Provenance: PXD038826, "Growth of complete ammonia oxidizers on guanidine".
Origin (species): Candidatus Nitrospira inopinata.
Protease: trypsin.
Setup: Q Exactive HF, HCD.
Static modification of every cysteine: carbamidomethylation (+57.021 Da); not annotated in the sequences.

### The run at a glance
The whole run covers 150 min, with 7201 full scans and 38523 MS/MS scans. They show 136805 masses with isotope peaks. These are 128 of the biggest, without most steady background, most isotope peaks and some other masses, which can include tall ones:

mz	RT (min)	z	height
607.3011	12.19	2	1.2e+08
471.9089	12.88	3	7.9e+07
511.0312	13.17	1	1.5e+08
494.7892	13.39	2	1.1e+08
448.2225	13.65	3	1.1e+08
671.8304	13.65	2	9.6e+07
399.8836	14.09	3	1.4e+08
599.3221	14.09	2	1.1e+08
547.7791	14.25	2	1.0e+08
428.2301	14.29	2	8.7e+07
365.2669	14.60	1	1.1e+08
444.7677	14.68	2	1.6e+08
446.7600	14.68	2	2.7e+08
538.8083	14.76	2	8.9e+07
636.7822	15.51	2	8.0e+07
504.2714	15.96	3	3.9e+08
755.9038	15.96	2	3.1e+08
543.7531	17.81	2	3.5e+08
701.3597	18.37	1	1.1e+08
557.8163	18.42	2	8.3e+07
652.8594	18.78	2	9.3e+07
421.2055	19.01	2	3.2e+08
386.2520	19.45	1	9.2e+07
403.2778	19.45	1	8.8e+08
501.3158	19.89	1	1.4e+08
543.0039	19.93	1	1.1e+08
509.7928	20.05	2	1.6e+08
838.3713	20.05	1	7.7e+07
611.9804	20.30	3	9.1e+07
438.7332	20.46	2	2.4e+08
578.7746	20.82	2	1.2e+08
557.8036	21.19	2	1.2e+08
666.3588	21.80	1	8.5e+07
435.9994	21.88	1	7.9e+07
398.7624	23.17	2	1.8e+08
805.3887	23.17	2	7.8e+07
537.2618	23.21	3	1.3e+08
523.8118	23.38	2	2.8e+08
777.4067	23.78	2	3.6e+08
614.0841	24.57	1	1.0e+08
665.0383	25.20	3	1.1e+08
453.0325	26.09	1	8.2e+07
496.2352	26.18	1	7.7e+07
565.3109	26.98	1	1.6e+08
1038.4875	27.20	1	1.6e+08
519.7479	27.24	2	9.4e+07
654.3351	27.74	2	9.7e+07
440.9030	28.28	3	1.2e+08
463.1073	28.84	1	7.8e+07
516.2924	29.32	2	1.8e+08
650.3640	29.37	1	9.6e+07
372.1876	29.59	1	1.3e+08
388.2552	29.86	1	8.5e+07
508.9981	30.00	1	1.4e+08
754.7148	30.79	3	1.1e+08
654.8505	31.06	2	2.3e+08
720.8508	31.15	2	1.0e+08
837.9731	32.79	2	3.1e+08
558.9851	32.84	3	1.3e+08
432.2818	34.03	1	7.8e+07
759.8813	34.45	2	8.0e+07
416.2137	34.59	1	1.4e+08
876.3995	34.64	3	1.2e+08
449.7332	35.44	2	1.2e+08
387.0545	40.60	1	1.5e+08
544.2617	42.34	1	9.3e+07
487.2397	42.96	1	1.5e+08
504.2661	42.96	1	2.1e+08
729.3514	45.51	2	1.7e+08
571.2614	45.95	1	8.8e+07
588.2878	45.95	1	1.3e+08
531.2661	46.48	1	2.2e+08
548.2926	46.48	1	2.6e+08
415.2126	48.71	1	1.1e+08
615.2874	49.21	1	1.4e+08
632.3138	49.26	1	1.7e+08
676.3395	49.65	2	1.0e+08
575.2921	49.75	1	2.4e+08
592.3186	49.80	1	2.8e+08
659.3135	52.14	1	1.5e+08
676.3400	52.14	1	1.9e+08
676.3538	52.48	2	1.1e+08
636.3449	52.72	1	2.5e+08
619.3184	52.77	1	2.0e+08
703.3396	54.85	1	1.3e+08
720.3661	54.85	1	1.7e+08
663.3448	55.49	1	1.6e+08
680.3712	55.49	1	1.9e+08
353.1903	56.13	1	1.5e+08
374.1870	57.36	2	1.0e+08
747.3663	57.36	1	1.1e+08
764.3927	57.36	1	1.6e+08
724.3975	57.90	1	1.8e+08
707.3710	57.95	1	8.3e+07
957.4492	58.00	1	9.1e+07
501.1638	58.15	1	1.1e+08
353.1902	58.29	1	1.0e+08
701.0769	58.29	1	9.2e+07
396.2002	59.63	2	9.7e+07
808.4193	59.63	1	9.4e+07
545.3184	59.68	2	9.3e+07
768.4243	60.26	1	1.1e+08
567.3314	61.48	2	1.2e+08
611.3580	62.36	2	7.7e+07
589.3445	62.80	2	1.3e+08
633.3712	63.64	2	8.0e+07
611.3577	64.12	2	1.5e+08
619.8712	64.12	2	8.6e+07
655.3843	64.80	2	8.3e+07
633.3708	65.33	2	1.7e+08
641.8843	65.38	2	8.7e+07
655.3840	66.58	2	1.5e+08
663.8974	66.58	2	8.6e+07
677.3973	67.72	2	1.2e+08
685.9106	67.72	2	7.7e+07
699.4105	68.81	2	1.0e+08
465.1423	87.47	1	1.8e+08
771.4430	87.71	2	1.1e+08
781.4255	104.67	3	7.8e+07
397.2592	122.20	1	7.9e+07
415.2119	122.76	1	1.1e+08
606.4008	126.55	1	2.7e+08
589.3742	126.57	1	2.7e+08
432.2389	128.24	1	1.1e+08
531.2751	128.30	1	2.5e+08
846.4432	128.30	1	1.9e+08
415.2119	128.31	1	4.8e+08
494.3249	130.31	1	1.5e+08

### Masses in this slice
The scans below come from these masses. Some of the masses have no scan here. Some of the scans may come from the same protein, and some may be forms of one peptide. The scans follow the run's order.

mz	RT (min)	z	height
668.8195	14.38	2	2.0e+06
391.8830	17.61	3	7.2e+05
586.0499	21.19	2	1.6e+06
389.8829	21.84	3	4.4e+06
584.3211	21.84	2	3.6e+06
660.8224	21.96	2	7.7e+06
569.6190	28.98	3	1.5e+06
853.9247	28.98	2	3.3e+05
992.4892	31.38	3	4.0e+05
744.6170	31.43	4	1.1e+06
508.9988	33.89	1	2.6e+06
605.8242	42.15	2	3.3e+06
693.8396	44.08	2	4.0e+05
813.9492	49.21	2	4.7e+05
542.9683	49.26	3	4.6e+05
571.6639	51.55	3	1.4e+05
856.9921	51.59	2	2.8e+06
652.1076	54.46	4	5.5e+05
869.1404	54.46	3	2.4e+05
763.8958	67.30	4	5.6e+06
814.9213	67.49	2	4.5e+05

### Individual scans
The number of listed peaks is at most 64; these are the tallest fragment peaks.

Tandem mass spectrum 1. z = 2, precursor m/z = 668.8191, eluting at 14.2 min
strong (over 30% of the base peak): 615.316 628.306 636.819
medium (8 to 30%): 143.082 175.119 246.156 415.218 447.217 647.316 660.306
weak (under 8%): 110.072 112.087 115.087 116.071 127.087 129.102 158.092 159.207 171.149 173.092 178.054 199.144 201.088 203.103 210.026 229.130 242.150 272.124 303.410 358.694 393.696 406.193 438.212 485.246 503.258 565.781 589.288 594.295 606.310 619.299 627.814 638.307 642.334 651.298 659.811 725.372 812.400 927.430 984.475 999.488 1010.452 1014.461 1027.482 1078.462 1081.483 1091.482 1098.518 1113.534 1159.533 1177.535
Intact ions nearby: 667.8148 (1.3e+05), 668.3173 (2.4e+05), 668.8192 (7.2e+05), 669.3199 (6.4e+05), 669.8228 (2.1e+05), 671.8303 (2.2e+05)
Fragment matches: 175.119 y1, 246.156 y2, 503.258 y4, 447.217 y7²⁺, 143.082 b1, 242.150 b2, 1091.482 b9, 158.092 y1-NH3, 229.130 y2-NH3, 485.246 y4-H2O, 642.334 y5-NH3, 415.218 y7-CH4SO²⁺, 438.212 y7-H2O²⁺, 1078.462 y9-NH3, 1177.535 y10-NH3, 1027.482 b9-CH4SO, 1098.518 b10-CH4SO, 115.087 a1, 636.819 precursor-CH4SO²⁺, 659.811 precursor-H2O²⁺, 660.306 precursor-NH3²⁺, 112.087 immonium R-NH3
Assignment: (carb)-VVSDSM(ox)RQEAR - 0.90
Source protein: Sulfatase-modifying factor enzyme-like domain-containing protein (NITINOP_1133, A0A0S4KNT7, Candidatus Nitrospira)

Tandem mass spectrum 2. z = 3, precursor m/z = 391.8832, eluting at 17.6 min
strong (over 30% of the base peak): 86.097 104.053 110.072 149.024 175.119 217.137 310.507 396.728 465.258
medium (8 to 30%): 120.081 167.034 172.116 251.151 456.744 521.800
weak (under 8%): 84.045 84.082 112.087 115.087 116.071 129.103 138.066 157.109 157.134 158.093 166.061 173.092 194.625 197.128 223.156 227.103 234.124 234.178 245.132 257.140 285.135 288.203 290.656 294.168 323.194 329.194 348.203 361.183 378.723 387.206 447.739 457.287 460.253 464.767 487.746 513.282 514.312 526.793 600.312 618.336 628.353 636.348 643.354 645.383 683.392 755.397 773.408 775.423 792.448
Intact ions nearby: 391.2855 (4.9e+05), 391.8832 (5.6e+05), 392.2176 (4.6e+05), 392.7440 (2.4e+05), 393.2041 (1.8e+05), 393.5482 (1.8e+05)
Fragment matches: 175.119 y1, 645.383 y5, 323.194 y5²⁺, 792.448 y6, 396.728 y6²⁺, 465.258 y7²⁺, 310.507 y7³⁺, 521.800 y8²⁺, 348.203 y8³⁺, 245.132 b2, 157.109 y1-H2O, 158.093 y1-NH3, 514.312 y4-NH3, 628.353 y5-NH3, 775.423 y6-NH3, 456.744 y7-NH3²⁺, 513.282 y8-NH3²⁺, 217.137 a2, 223.156 internal LH-CO, 251.151 internal LH, 257.140 internal HF-CO, 285.135 internal HF, 86.097 immonium L/I, 104.053 immonium M, 110.072 immonium H, 112.087 immonium R-NH3, 120.081 immonium F
Assignment: MLHFNSLRR - 0.99
Source protein: Fused response regulator of ato opeon, in two-component system with AtoS: response regulator sigma54 interaction protein (atoC, A0A0S4KXD7, Candidatus Nitrospira)

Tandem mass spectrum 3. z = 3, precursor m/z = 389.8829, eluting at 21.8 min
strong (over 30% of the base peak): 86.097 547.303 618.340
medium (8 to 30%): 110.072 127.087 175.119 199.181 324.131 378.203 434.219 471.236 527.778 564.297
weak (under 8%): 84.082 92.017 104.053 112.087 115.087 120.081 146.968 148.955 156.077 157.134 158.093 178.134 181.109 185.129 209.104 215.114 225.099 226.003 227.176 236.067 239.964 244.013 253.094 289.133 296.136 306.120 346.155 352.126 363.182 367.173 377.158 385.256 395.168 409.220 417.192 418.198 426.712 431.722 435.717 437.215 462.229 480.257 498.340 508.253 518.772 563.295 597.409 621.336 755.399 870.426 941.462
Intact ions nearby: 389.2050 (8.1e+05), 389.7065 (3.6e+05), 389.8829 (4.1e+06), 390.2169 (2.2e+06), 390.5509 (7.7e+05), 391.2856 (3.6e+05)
Fragment matches: 175.119 y1, 363.182 y3, 434.219 y4, 547.303 y5, 618.340 y6, 755.399 y7, 378.203 y7²⁺, 870.426 y8, 435.717 y8²⁺, 941.462 y9, 471.236 y9²⁺, 527.778 y10²⁺, 227.176 b2, 621.336 b6, 158.093 y1-NH3, 289.133 y2-NH3, 346.155 y3-NH3, 417.192 y4-NH3, 426.712 y8-H2O²⁺, 462.229 y9-H2O²⁺, 518.772 y10-H2O²⁺, 199.181 a2, 157.134 internal LA-CO, 181.109 internal HA-CO, 185.129 internal LA, 209.104 internal HA, 225.099 internal DH-CO, 253.094 internal DH, 324.131 internal ADH, 395.168 internal ADHA, 437.215 internal LADH, 86.097 immonium L/I, 104.053 immonium M, 110.072 immonium H, 112.087 immonium R-NH3
Assignment: ILADHAIAGMR - 0.99
Source protein: Proline--tRNA ligase (proS, A0A0S4KUS5, Candidatus Nitrospira)

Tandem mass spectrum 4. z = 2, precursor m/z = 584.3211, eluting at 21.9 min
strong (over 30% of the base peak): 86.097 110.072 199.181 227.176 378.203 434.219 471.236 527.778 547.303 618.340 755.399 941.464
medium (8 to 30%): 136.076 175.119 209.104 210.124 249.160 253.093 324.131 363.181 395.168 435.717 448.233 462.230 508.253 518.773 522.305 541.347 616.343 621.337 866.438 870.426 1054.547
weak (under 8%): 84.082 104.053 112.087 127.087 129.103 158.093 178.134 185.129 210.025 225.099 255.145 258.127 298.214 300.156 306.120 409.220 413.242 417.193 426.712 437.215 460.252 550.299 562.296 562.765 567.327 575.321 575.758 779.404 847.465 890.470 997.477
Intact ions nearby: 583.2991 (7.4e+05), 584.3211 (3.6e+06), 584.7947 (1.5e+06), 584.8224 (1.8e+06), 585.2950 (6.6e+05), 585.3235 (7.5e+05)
Same neutral mass as scan 3, in a different charge state and at about the same time. Shared peaks include that scan's y6, y7, y7²⁺, y8, y8²⁺, y9, y9²⁺ and y10²⁺.
Fragment matches: 175.119 y1, 363.181 y3, 434.219 y4, 547.303 y5, 618.340 y6, 755.399 y7, 378.203 y7²⁺, 870.426 y8, 435.717 y8²⁺, 941.464 y9, 471.236 y9²⁺, 1054.547 y10, 527.778 y10²⁺, 227.176 b2, 298.214 b3, 413.242 b4, 550.299 b5, 621.337 b6, 158.093 y1-NH3, 417.193 y4-NH3, 426.712 y8-H2O²⁺, 462.230 y9-H2O²⁺, 518.773 y10-H2O²⁺, 199.181 a2, 522.305 a5, 185.129 internal LA, 209.104 internal HA, 225.099 internal DH-CO, 253.093 internal DH, 300.156 internal LAD, 324.131 internal ADH, 395.168 internal ADHA, 437.215 internal LADH, 86.097 immonium L/I, 104.053 immonium M, 110.072 immonium H, 112.087 immonium R-NH3
Assignment: ILADHAIAGMR - 0.99
Source protein: Proline--tRNA ligase (proS, A0A0S4KUS5, Candidatus Nitrospira)

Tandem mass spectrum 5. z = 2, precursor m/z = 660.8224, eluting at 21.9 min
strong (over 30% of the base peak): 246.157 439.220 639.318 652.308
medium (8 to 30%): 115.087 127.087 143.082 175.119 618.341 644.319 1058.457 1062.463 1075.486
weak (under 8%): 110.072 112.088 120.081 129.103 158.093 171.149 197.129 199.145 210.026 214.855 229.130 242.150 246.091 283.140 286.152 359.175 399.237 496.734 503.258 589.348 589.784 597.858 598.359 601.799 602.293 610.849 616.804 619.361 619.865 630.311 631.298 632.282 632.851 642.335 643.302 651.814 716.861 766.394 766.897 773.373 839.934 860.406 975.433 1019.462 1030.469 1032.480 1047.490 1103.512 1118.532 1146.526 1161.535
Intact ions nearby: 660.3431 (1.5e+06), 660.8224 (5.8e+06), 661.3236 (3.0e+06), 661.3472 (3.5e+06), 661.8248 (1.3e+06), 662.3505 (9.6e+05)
Against scan 1, the neutral mass is about 15.99 Da lighter. The peaks in common include that scan's b1, b2, y1, y2 and y4. Moved by the same mass, divided by the ion's charge: scan 1's b9 to 1075.486, y7²⁺ to 439.220.
Fragment matches: 175.119 y1, 246.157 y2, 503.258 y4, 439.220 y7²⁺, 496.734 y8²⁺, 589.784 y10²⁺, 143.082 b1, 242.150 b2, 1075.486 b9, 1146.526 b10, 158.093 y1-NH3, 229.130 y2-NH3, 642.335 y5-NH3, 773.373 y6-NH3, 860.406 y7-NH3, 975.433 y8-NH3, 1062.463 y9-NH3, 1161.535 y10-NH3, 1058.457 b9-NH3, 115.087 a1, 1047.490 a9, 1118.532 a10, 651.814 precursor-H2O²⁺, 652.308 precursor-NH3²⁺, 112.088 immonium R-NH3
Assignment: (carb)-VVSDSMRQEAR - 0.90
Source protein: Sulfatase-modifying factor enzyme-like domain-containing protein (NITINOP_1133, A0A0S4KNT7, Candidatus Nitrospira)

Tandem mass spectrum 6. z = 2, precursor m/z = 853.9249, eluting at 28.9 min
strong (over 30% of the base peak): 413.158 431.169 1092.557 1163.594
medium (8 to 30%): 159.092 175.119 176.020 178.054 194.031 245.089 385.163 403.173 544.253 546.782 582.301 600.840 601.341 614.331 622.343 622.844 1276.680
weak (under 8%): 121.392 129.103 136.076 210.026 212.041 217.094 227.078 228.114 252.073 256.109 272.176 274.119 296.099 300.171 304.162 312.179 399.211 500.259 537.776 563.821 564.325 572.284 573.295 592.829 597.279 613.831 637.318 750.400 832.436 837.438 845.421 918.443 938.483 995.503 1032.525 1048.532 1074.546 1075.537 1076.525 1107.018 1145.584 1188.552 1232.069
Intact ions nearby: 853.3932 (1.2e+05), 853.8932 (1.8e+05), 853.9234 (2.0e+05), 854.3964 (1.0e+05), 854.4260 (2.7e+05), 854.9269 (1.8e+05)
Fragment matches: 175.119 y1, 312.179 y2, 399.211 y3, 500.259 y4, 637.318 y5, 750.400 y6, 837.438 y7, 938.483 y8, 995.503 y9, 1092.557 y10, 546.782 y10²⁺, 1163.594 y11, 582.301 y11²⁺, 1276.680 y12, 245.089 b3, 431.169 b4, 544.253 b5, 1074.546 y10-H2O, 1075.537 y10-NH3, 537.776 y10-H2O²⁺, 1145.584 y11-H2O, 573.295 y11-H2O²⁺, 227.078 b3-H2O, 413.158 b4-H2O, 597.279 b6-H2O, 217.094 a3, 403.173 a4, 256.109 internal SW-H2O, 272.176 internal WL-CO, 274.119 internal SW, 300.171 internal WL, 159.092 immonium W
Assignment: (carb)-GGSWLAPGTSLHTSHR - 0.90
Source protein: Sulfatase-modifying factor enzyme-like domain-containing protein (NITINOP_1133, A0A0S4KNT7, Candidatus Nitrospira)

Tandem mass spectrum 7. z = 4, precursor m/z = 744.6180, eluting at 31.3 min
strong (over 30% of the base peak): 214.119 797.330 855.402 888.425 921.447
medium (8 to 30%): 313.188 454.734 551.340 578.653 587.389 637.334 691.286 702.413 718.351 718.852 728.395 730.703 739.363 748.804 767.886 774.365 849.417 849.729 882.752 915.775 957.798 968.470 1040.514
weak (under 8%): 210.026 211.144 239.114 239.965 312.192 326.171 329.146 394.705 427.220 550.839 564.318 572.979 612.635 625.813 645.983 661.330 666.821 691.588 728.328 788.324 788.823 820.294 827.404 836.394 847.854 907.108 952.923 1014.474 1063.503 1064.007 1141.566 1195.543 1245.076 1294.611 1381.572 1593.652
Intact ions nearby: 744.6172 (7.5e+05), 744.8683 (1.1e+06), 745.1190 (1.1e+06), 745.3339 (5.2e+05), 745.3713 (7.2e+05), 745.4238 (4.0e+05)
Fragment matches: 637.334 y5, 454.734 y7²⁺, 625.813 y10²⁺, 661.330 y11²⁺, 718.351 y12²⁺, 767.886 y13²⁺, 849.417 y14²⁺, 968.470 y16²⁺, 645.983 y16³⁺, 836.394 y21³⁺, 855.402 y22³⁺, 888.425 y23³⁺, 921.447 y24³⁺, 214.119 b2, 313.188 b3, 1040.514 b10, 1141.566 b11, 1245.076 y21-H2O²⁺, 239.114 internal TH, 718.852 y12²⁺ iso1
Assignment: NVVVGGNREDTHYVNANLDRDFTVDR - 0.99
Source protein: Proline--tRNA ligase (proS, A0A0S4KUS5, Candidatus Nitrospira)

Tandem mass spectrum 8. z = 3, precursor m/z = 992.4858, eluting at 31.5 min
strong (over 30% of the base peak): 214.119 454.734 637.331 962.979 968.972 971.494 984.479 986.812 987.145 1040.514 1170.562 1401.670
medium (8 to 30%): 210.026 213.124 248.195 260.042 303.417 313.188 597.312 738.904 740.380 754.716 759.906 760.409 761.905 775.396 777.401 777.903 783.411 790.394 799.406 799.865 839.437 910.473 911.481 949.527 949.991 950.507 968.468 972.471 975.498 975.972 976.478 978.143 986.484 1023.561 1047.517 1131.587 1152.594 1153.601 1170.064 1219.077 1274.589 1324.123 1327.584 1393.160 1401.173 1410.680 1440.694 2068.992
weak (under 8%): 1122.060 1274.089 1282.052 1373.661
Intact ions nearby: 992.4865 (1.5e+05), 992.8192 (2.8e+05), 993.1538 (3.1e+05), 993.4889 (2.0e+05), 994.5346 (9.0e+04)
The same neutral mass as scan 7, at another charge and at about the same time. The peaks in common include scan 7's b2, b3, b10, y5, y7²⁺ and y16²⁺.
Fragment matches: 637.331 y5, 454.734 y7²⁺, 968.468 y16²⁺, 214.119 b2, 313.188 b3, 1040.514 b10, 1170.064 b21²⁺, 1401.173 b25²⁺, 1274.089 y22-NH3²⁺, 986.484 precursor-H2O³⁺, 986.812 precursor-NH3³⁺, 968.972 y16²⁺ iso1, 987.145 precursor-NH3³⁺ iso1, 1170.562 b21²⁺ iso1, 1274.589 y22-NH3²⁺ iso1
Assignment: NVVVGGNREDTHYVNANLDRDFTVDR - 0.60
Source protein: Proline--tRNA ligase (proS, A0A0S4KUS5, Candidatus Nitrospira), if the peptide is right

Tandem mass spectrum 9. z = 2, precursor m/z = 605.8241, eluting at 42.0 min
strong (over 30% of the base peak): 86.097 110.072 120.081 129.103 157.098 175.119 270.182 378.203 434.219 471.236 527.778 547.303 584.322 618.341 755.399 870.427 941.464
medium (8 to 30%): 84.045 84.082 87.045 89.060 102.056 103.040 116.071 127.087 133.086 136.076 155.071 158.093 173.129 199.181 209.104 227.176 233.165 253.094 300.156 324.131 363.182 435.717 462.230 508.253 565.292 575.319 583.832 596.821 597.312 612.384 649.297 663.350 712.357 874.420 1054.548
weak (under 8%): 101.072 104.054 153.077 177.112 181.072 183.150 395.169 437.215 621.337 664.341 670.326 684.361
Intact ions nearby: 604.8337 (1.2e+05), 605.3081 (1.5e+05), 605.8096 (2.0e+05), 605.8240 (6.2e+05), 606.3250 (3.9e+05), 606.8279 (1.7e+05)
Against scan 4, the neutral mass is about 43.01 Da heavier. Shared peaks include scan 4's y7, y7²⁺, y8, y8²⁺, y9, y9²⁺, y10 and y10²⁺. Moved by the same mass: scan 4's b2 to 270.182, b6 to 664.341.
Fragment matches: 175.119 y1, 363.182 y3, 434.219 y4, 547.303 y5, 618.341 y6, 755.399 y7, 378.203 y7²⁺, 870.427 y8, 435.717 y8²⁺, 941.464 y9, 471.236 y9²⁺, 1054.548 y10, 527.778 y10²⁺, 157.098 b1, 270.182 b2, 664.341 b6, 158.093 y1-NH3, 462.230 y9-H2O²⁺, 129.103 a1, 596.821 precursor-H2O²⁺, 597.312 precursor-NH3²⁺, 209.104 internal HA, 253.094 internal DH, 300.156 internal LAD, 324.131 internal ADH, 395.169 internal ADHA, 437.215 internal LADH, 86.097 immonium L/I, 104.054 immonium M, 110.072 immonium H
Assignment: (carb)-ILADHAIAGMR - 0.90
Source protein: Proline--tRNA ligase (proS, A0A0S4KUS5, Candidatus Nitrospira)

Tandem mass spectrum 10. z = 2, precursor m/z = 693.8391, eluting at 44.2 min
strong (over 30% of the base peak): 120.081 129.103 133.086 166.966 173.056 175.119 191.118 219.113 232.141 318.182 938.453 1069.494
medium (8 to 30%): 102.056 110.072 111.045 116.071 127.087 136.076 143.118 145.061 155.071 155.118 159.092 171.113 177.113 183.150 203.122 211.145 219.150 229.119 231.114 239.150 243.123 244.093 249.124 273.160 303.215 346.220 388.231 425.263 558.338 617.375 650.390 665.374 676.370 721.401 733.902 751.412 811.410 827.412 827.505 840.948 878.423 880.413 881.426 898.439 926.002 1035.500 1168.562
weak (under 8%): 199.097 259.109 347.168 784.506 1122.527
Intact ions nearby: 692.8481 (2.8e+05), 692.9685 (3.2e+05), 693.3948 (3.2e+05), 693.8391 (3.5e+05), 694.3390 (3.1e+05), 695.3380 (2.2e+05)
Fragment matches: 175.119 y1, 232.141 y2, 388.231 y4, 558.338 y6, 721.401 y7, 881.426 y8, 938.453 y9, 1069.494 y10, 1168.562 y11, 219.113 b2, 318.182 b3, 191.118 a2, 143.118 internal AV-CO, 171.113 internal AV, 120.081 immonium F, 136.076 immonium Y
Assignment: FAVMGCYGIGVGR - 0.99
Source protein: Proline--tRNA ligase (proS, A0A0S4KUS5, Candidatus Nitrospira)

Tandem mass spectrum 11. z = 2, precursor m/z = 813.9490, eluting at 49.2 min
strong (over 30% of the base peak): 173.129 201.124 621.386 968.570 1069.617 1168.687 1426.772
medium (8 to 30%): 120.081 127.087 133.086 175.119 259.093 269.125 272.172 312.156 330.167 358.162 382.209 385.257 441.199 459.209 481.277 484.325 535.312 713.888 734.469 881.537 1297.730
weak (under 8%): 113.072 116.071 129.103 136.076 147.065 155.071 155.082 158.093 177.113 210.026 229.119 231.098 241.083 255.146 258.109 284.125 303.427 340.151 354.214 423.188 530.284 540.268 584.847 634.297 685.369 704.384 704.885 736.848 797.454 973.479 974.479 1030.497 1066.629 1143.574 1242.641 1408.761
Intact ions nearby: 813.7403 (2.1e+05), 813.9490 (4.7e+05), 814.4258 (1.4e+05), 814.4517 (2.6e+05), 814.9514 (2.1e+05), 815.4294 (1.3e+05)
Fragment matches: 175.119 y1, 272.172 y2, 385.257 y3, 484.325 y4, 621.386 y5, 734.469 y6, 881.537 y7, 968.570 y8, 1069.617 y9, 535.312 y9²⁺, 1168.687 y10, 584.847 y10²⁺, 1297.730 y11, 1426.772 y12, 713.888 y12²⁺, 201.124 b2, 330.167 b3, 459.209 b4, 1143.574 b10, 1242.641 b11, 158.093 y1-NH3, 255.146 y2-NH3, 1408.761 y12-H2O, 704.885 y12-H2O²⁺, 312.156 b3-H2O, 441.199 b4-H2O, 540.268 b5-H2O, 173.129 a2, 229.119 internal VE, 231.098 internal EE-CO, 241.083 internal EE-H2O, 259.093 internal EE, 340.151 internal VEE-H2O, 358.162 internal VEE, 120.081 immonium F
Assignment: TVEEVTSFLHVLPR - 0.99
Source protein: Proline--tRNA ligase (proS, A0A0S4KUS5, Candidatus Nitrospira)

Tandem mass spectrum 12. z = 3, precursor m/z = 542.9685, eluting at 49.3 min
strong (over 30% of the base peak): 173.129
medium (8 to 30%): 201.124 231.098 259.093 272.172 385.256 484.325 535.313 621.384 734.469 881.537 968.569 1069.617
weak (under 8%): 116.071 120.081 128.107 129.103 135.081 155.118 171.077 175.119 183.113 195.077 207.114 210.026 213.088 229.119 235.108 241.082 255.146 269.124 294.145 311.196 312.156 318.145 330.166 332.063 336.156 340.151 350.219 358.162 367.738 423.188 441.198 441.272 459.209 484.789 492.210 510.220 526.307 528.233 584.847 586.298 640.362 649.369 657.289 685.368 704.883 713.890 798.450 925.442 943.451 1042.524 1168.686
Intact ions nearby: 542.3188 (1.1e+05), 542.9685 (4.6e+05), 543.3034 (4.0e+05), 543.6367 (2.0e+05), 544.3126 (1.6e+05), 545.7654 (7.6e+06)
Same neutral mass as scan 11, at another charge and at about the same time. Shared peaks include scan 11's y6, y7, y8, y9, y9²⁺, y10, y10²⁺ and y12²⁺.
Fragment matches: 175.119 y1, 272.172 y2, 385.256 y3, 484.325 y4, 621.384 y5, 311.196 y5²⁺, 734.469 y6, 367.738 y6²⁺, 881.537 y7, 441.272 y7²⁺, 968.569 y8, 484.789 y8²⁺, 1069.617 y9, 535.313 y9²⁺, 1168.686 y10, 584.847 y10²⁺, 649.369 y11²⁺, 713.890 y12²⁺, 201.124 b2, 330.166 b3, 459.209 b4, 255.146 y2-NH3, 526.307 y9-H2O²⁺, 640.362 y11-H2O²⁺, 704.883 y12-H2O²⁺, 183.113 b2-H2O, 312.156 b3-H2O, 441.198 b4-H2O, 173.129 a2, 207.114 internal SF-CO, 229.119 internal VE, 231.098 internal EE-CO, 235.108 internal SF, 241.082 internal EE-H2O, 259.093 internal EE, 318.145 internal TSF-H2O, 336.156 internal TSF, 340.151 internal VEE-H2O, 350.219 internal LHV, 358.162 internal VEE, 120.081 immonium F
Assignment: TVEEVTSFLHVLPR - 0.99
Source protein: Proline--tRNA ligase (proS, A0A0S4KUS5, Candidatus Nitrospira)

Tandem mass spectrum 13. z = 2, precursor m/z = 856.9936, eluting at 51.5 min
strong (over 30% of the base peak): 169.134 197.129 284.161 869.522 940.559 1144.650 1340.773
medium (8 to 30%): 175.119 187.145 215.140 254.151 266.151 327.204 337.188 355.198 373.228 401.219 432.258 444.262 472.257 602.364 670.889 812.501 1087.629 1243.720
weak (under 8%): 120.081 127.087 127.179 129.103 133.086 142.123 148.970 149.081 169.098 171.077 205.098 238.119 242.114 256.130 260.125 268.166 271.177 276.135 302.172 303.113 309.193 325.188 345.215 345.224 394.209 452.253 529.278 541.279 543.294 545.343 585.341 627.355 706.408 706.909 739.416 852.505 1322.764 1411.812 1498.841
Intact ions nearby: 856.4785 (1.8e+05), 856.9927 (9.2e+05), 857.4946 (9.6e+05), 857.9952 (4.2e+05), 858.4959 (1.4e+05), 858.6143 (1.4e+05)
Fragment matches: 175.119 y1, 345.224 y3, 432.258 y4, 545.343 y5, 602.364 y6, 812.501 y8, 869.522 y9, 940.559 y10, 1087.629 y11, 1144.650 y12, 1243.720 y13, 1340.773 y14, 670.889 y14²⁺, 1411.812 y15, 706.408 y15²⁺, 1498.841 y16, 215.140 b2, 302.172 b3, 271.177 y2-NH3, 585.341 y6-NH3, 1322.764 y14-H2O, 197.129 b2-H2O, 284.161 b3-H2O, 355.198 b4-H2O, 452.253 b5-H2O, 187.145 a2, 169.098 internal AP, 205.098 internal GF, 238.119 internal SAP-H2O, 242.114 internal TSA-H2O, 254.151 internal PVG, 256.130 internal SAP, 260.125 internal TSA, 268.166 internal APV, 276.135 internal GFA, 325.188 internal APVG, 401.219 internal PVGF, 472.257 internal PVGFA, 529.278 internal PVGFAG, 120.081 immonium F, 706.909 y15²⁺ iso1
Assignment: LTSAPVGFAGPIGLSGIR - 0.99
Source protein: Proline--tRNA ligase (proS, A0A0S4KUS5, Candidatus Nitrospira)

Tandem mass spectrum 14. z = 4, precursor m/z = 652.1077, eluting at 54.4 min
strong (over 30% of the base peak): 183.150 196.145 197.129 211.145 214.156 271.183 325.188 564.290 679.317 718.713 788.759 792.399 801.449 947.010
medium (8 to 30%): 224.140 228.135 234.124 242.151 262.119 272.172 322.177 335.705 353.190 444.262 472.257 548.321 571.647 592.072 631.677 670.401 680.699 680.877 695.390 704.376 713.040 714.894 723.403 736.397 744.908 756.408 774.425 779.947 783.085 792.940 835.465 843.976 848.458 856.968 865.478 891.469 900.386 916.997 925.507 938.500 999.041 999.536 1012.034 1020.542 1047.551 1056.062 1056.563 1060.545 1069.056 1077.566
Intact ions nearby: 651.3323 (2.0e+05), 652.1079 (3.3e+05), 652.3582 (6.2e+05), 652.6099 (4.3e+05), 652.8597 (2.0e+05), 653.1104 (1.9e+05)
Fragment matches: 272.172 y2, 271.183 y4²⁺, 670.401 y5, 335.705 y5²⁺, 224.140 y5³⁺, 680.877 y10²⁺, 744.908 y11²⁺, 801.449 y12²⁺, 865.478 y13²⁺, 947.010 y14²⁺, 631.677 y14³⁺, 1020.542 y15²⁺, 680.699 y15³⁺, 1077.566 y16²⁺, 718.713 y16³⁺, 756.408 y17³⁺, 788.759 y18³⁺, 242.151 b2, 736.397 y11-NH3²⁺, 792.940 y12-NH3²⁺, 856.968 y13-NH3²⁺, 938.500 y14-NH3²⁺, 1012.034 y15-NH3²⁺, 1069.056 y16-NH3²⁺, 322.177 b3-NH3, 548.321 b5-H2O, 695.390 b6-H2O, 214.156 a2, 183.150 internal LP-CO, 211.145 internal LP, 228.135 internal LN, 234.124 internal NF-CO, 262.119 internal NF, 325.188 internal PLN, 472.257 internal PLNF
Assignment: QLPLNFYQIQTK(carb)FRDEIRPR - 0.85
Source protein: Proline--tRNA ligase (proS, A0A0S4KUS5, Candidatus Nitrospira)

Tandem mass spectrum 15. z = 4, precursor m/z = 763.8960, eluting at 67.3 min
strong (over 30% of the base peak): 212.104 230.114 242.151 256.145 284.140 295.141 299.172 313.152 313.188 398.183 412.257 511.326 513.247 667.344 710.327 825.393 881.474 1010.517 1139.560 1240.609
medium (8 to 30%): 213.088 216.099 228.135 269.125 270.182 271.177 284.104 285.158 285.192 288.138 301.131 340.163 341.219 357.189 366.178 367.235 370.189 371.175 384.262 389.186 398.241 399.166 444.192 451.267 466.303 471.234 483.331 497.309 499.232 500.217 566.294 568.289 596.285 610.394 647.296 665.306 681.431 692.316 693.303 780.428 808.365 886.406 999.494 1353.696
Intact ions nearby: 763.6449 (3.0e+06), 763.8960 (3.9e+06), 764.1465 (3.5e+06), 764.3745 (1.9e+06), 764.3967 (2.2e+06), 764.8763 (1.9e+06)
Fragment matches: no assignments
Assignment: not identified

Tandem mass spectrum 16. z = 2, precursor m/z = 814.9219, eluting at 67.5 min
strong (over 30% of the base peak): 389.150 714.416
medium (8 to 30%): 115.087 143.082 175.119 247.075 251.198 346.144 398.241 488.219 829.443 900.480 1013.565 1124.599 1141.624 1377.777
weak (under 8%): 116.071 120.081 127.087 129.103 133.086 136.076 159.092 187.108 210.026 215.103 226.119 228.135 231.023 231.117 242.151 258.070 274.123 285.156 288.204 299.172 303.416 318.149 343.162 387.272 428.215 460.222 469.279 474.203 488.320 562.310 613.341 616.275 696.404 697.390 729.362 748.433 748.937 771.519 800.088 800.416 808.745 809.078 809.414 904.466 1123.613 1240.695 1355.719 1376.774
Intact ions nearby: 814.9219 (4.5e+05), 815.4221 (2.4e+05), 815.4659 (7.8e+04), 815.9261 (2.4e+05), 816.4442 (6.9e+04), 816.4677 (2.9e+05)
Fragment matches: 175.119 y1, 288.204 y2, 387.272 y3, 488.320 y4, 714.416 y6, 829.443 y7, 900.480 y8, 1013.565 y9, 1141.624 y10, 1240.695 y11, 1355.719 y12, 143.082 b1, 274.123 b2, 389.150 b3, 488.219 b4, 616.275 b5, 729.362 b6, 696.404 y6-H2O, 697.390 y6-NH3, 1123.613 y10-H2O, 1124.599 y10-NH3, 562.310 y10-H2O²⁺, 115.087 a1, 460.222 a4, 187.108 internal DV-CO, 215.103 internal DV, 228.135 internal VQ, 242.151 internal QL, 247.075 internal MD, 343.162 internal DVQ, 346.144 internal MDV, 428.215 internal QLAD, 474.203 internal MDVQ
Assignment: (carb)-VMDVQLADPETVLR - 0.90
Source protein: Proline--tRNA ligase (proS, A0A0S4KUS5, Candidatus Nitrospira)

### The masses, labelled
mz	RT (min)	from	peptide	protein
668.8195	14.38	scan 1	(carb)-VVSDSM(ox)RQEAR	Sulfatase-modifying factor enzyme-like domain-containing protein (A0A0S4KNT7)
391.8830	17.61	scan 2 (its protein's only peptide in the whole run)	MLHFNSLRR	atoC (rests on one peptide)
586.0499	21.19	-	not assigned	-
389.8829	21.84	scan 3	ILADHAIAGMR	proS
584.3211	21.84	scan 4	ILADHAIAGMR	proS
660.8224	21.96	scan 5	(carb)-VVSDSMRQEAR	Sulfatase-modifying factor enzyme-like domain-containing protein (A0A0S4KNT7)
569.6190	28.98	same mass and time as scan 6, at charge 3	(carb)-GGSWLAPGTSLHTSHR	Sulfatase-modifying factor enzyme-like domain-containing protein (A0A0S4KNT7)
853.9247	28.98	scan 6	(carb)-GGSWLAPGTSLHTSHR	Sulfatase-modifying factor enzyme-like domain-containing protein (A0A0S4KNT7)
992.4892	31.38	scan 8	NVVVGGNREDTHYVNANLDRDFTVDR (uncertain)	proS, if the peptide is right
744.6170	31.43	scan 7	NVVVGGNREDTHYVNANLDRDFTVDR	proS
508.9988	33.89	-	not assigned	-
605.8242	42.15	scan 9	(carb)-ILADHAIAGMR	proS
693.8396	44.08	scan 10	FAVMGCYGIGVGR	proS
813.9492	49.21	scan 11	TVEEVTSFLHVLPR	proS
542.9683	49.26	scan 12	TVEEVTSFLHVLPR	proS
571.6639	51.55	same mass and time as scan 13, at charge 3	LTSAPVGFAGPIGLSGIR	proS
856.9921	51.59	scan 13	LTSAPVGFAGPIGLSGIR	proS
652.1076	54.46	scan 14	QLPLNFYQIQTK(carb)FRDEIRPR	proS
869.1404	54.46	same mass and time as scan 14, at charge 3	QLPLNFYQIQTK(carb)FRDEIRPR	proS
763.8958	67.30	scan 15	not assigned	-
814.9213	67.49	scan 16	(carb)-VMDVQLADPETVLR	proS

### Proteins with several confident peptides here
- Scans 1, 5 and 6: 2 peptides of Sulfatase-modifying factor enzyme-like domain-containing protein (NITINOP_1133, A0A0S4KNT7, Candidatus Nitrospira). These scans cover residues 218-233 and 257-267 of its 317 residues.
- Scans 3, 4, 7, 9, 10, 11, 12, 13, 14 and 16: 7 peptides of Proline--tRNA ligase (proS, A0A0S4KUS5, Candidatus Nitrospira). These scans cover residues 127-146, 262-275, 311-379 and 434-446 of its 577 residues. Scan 8 may belong here too.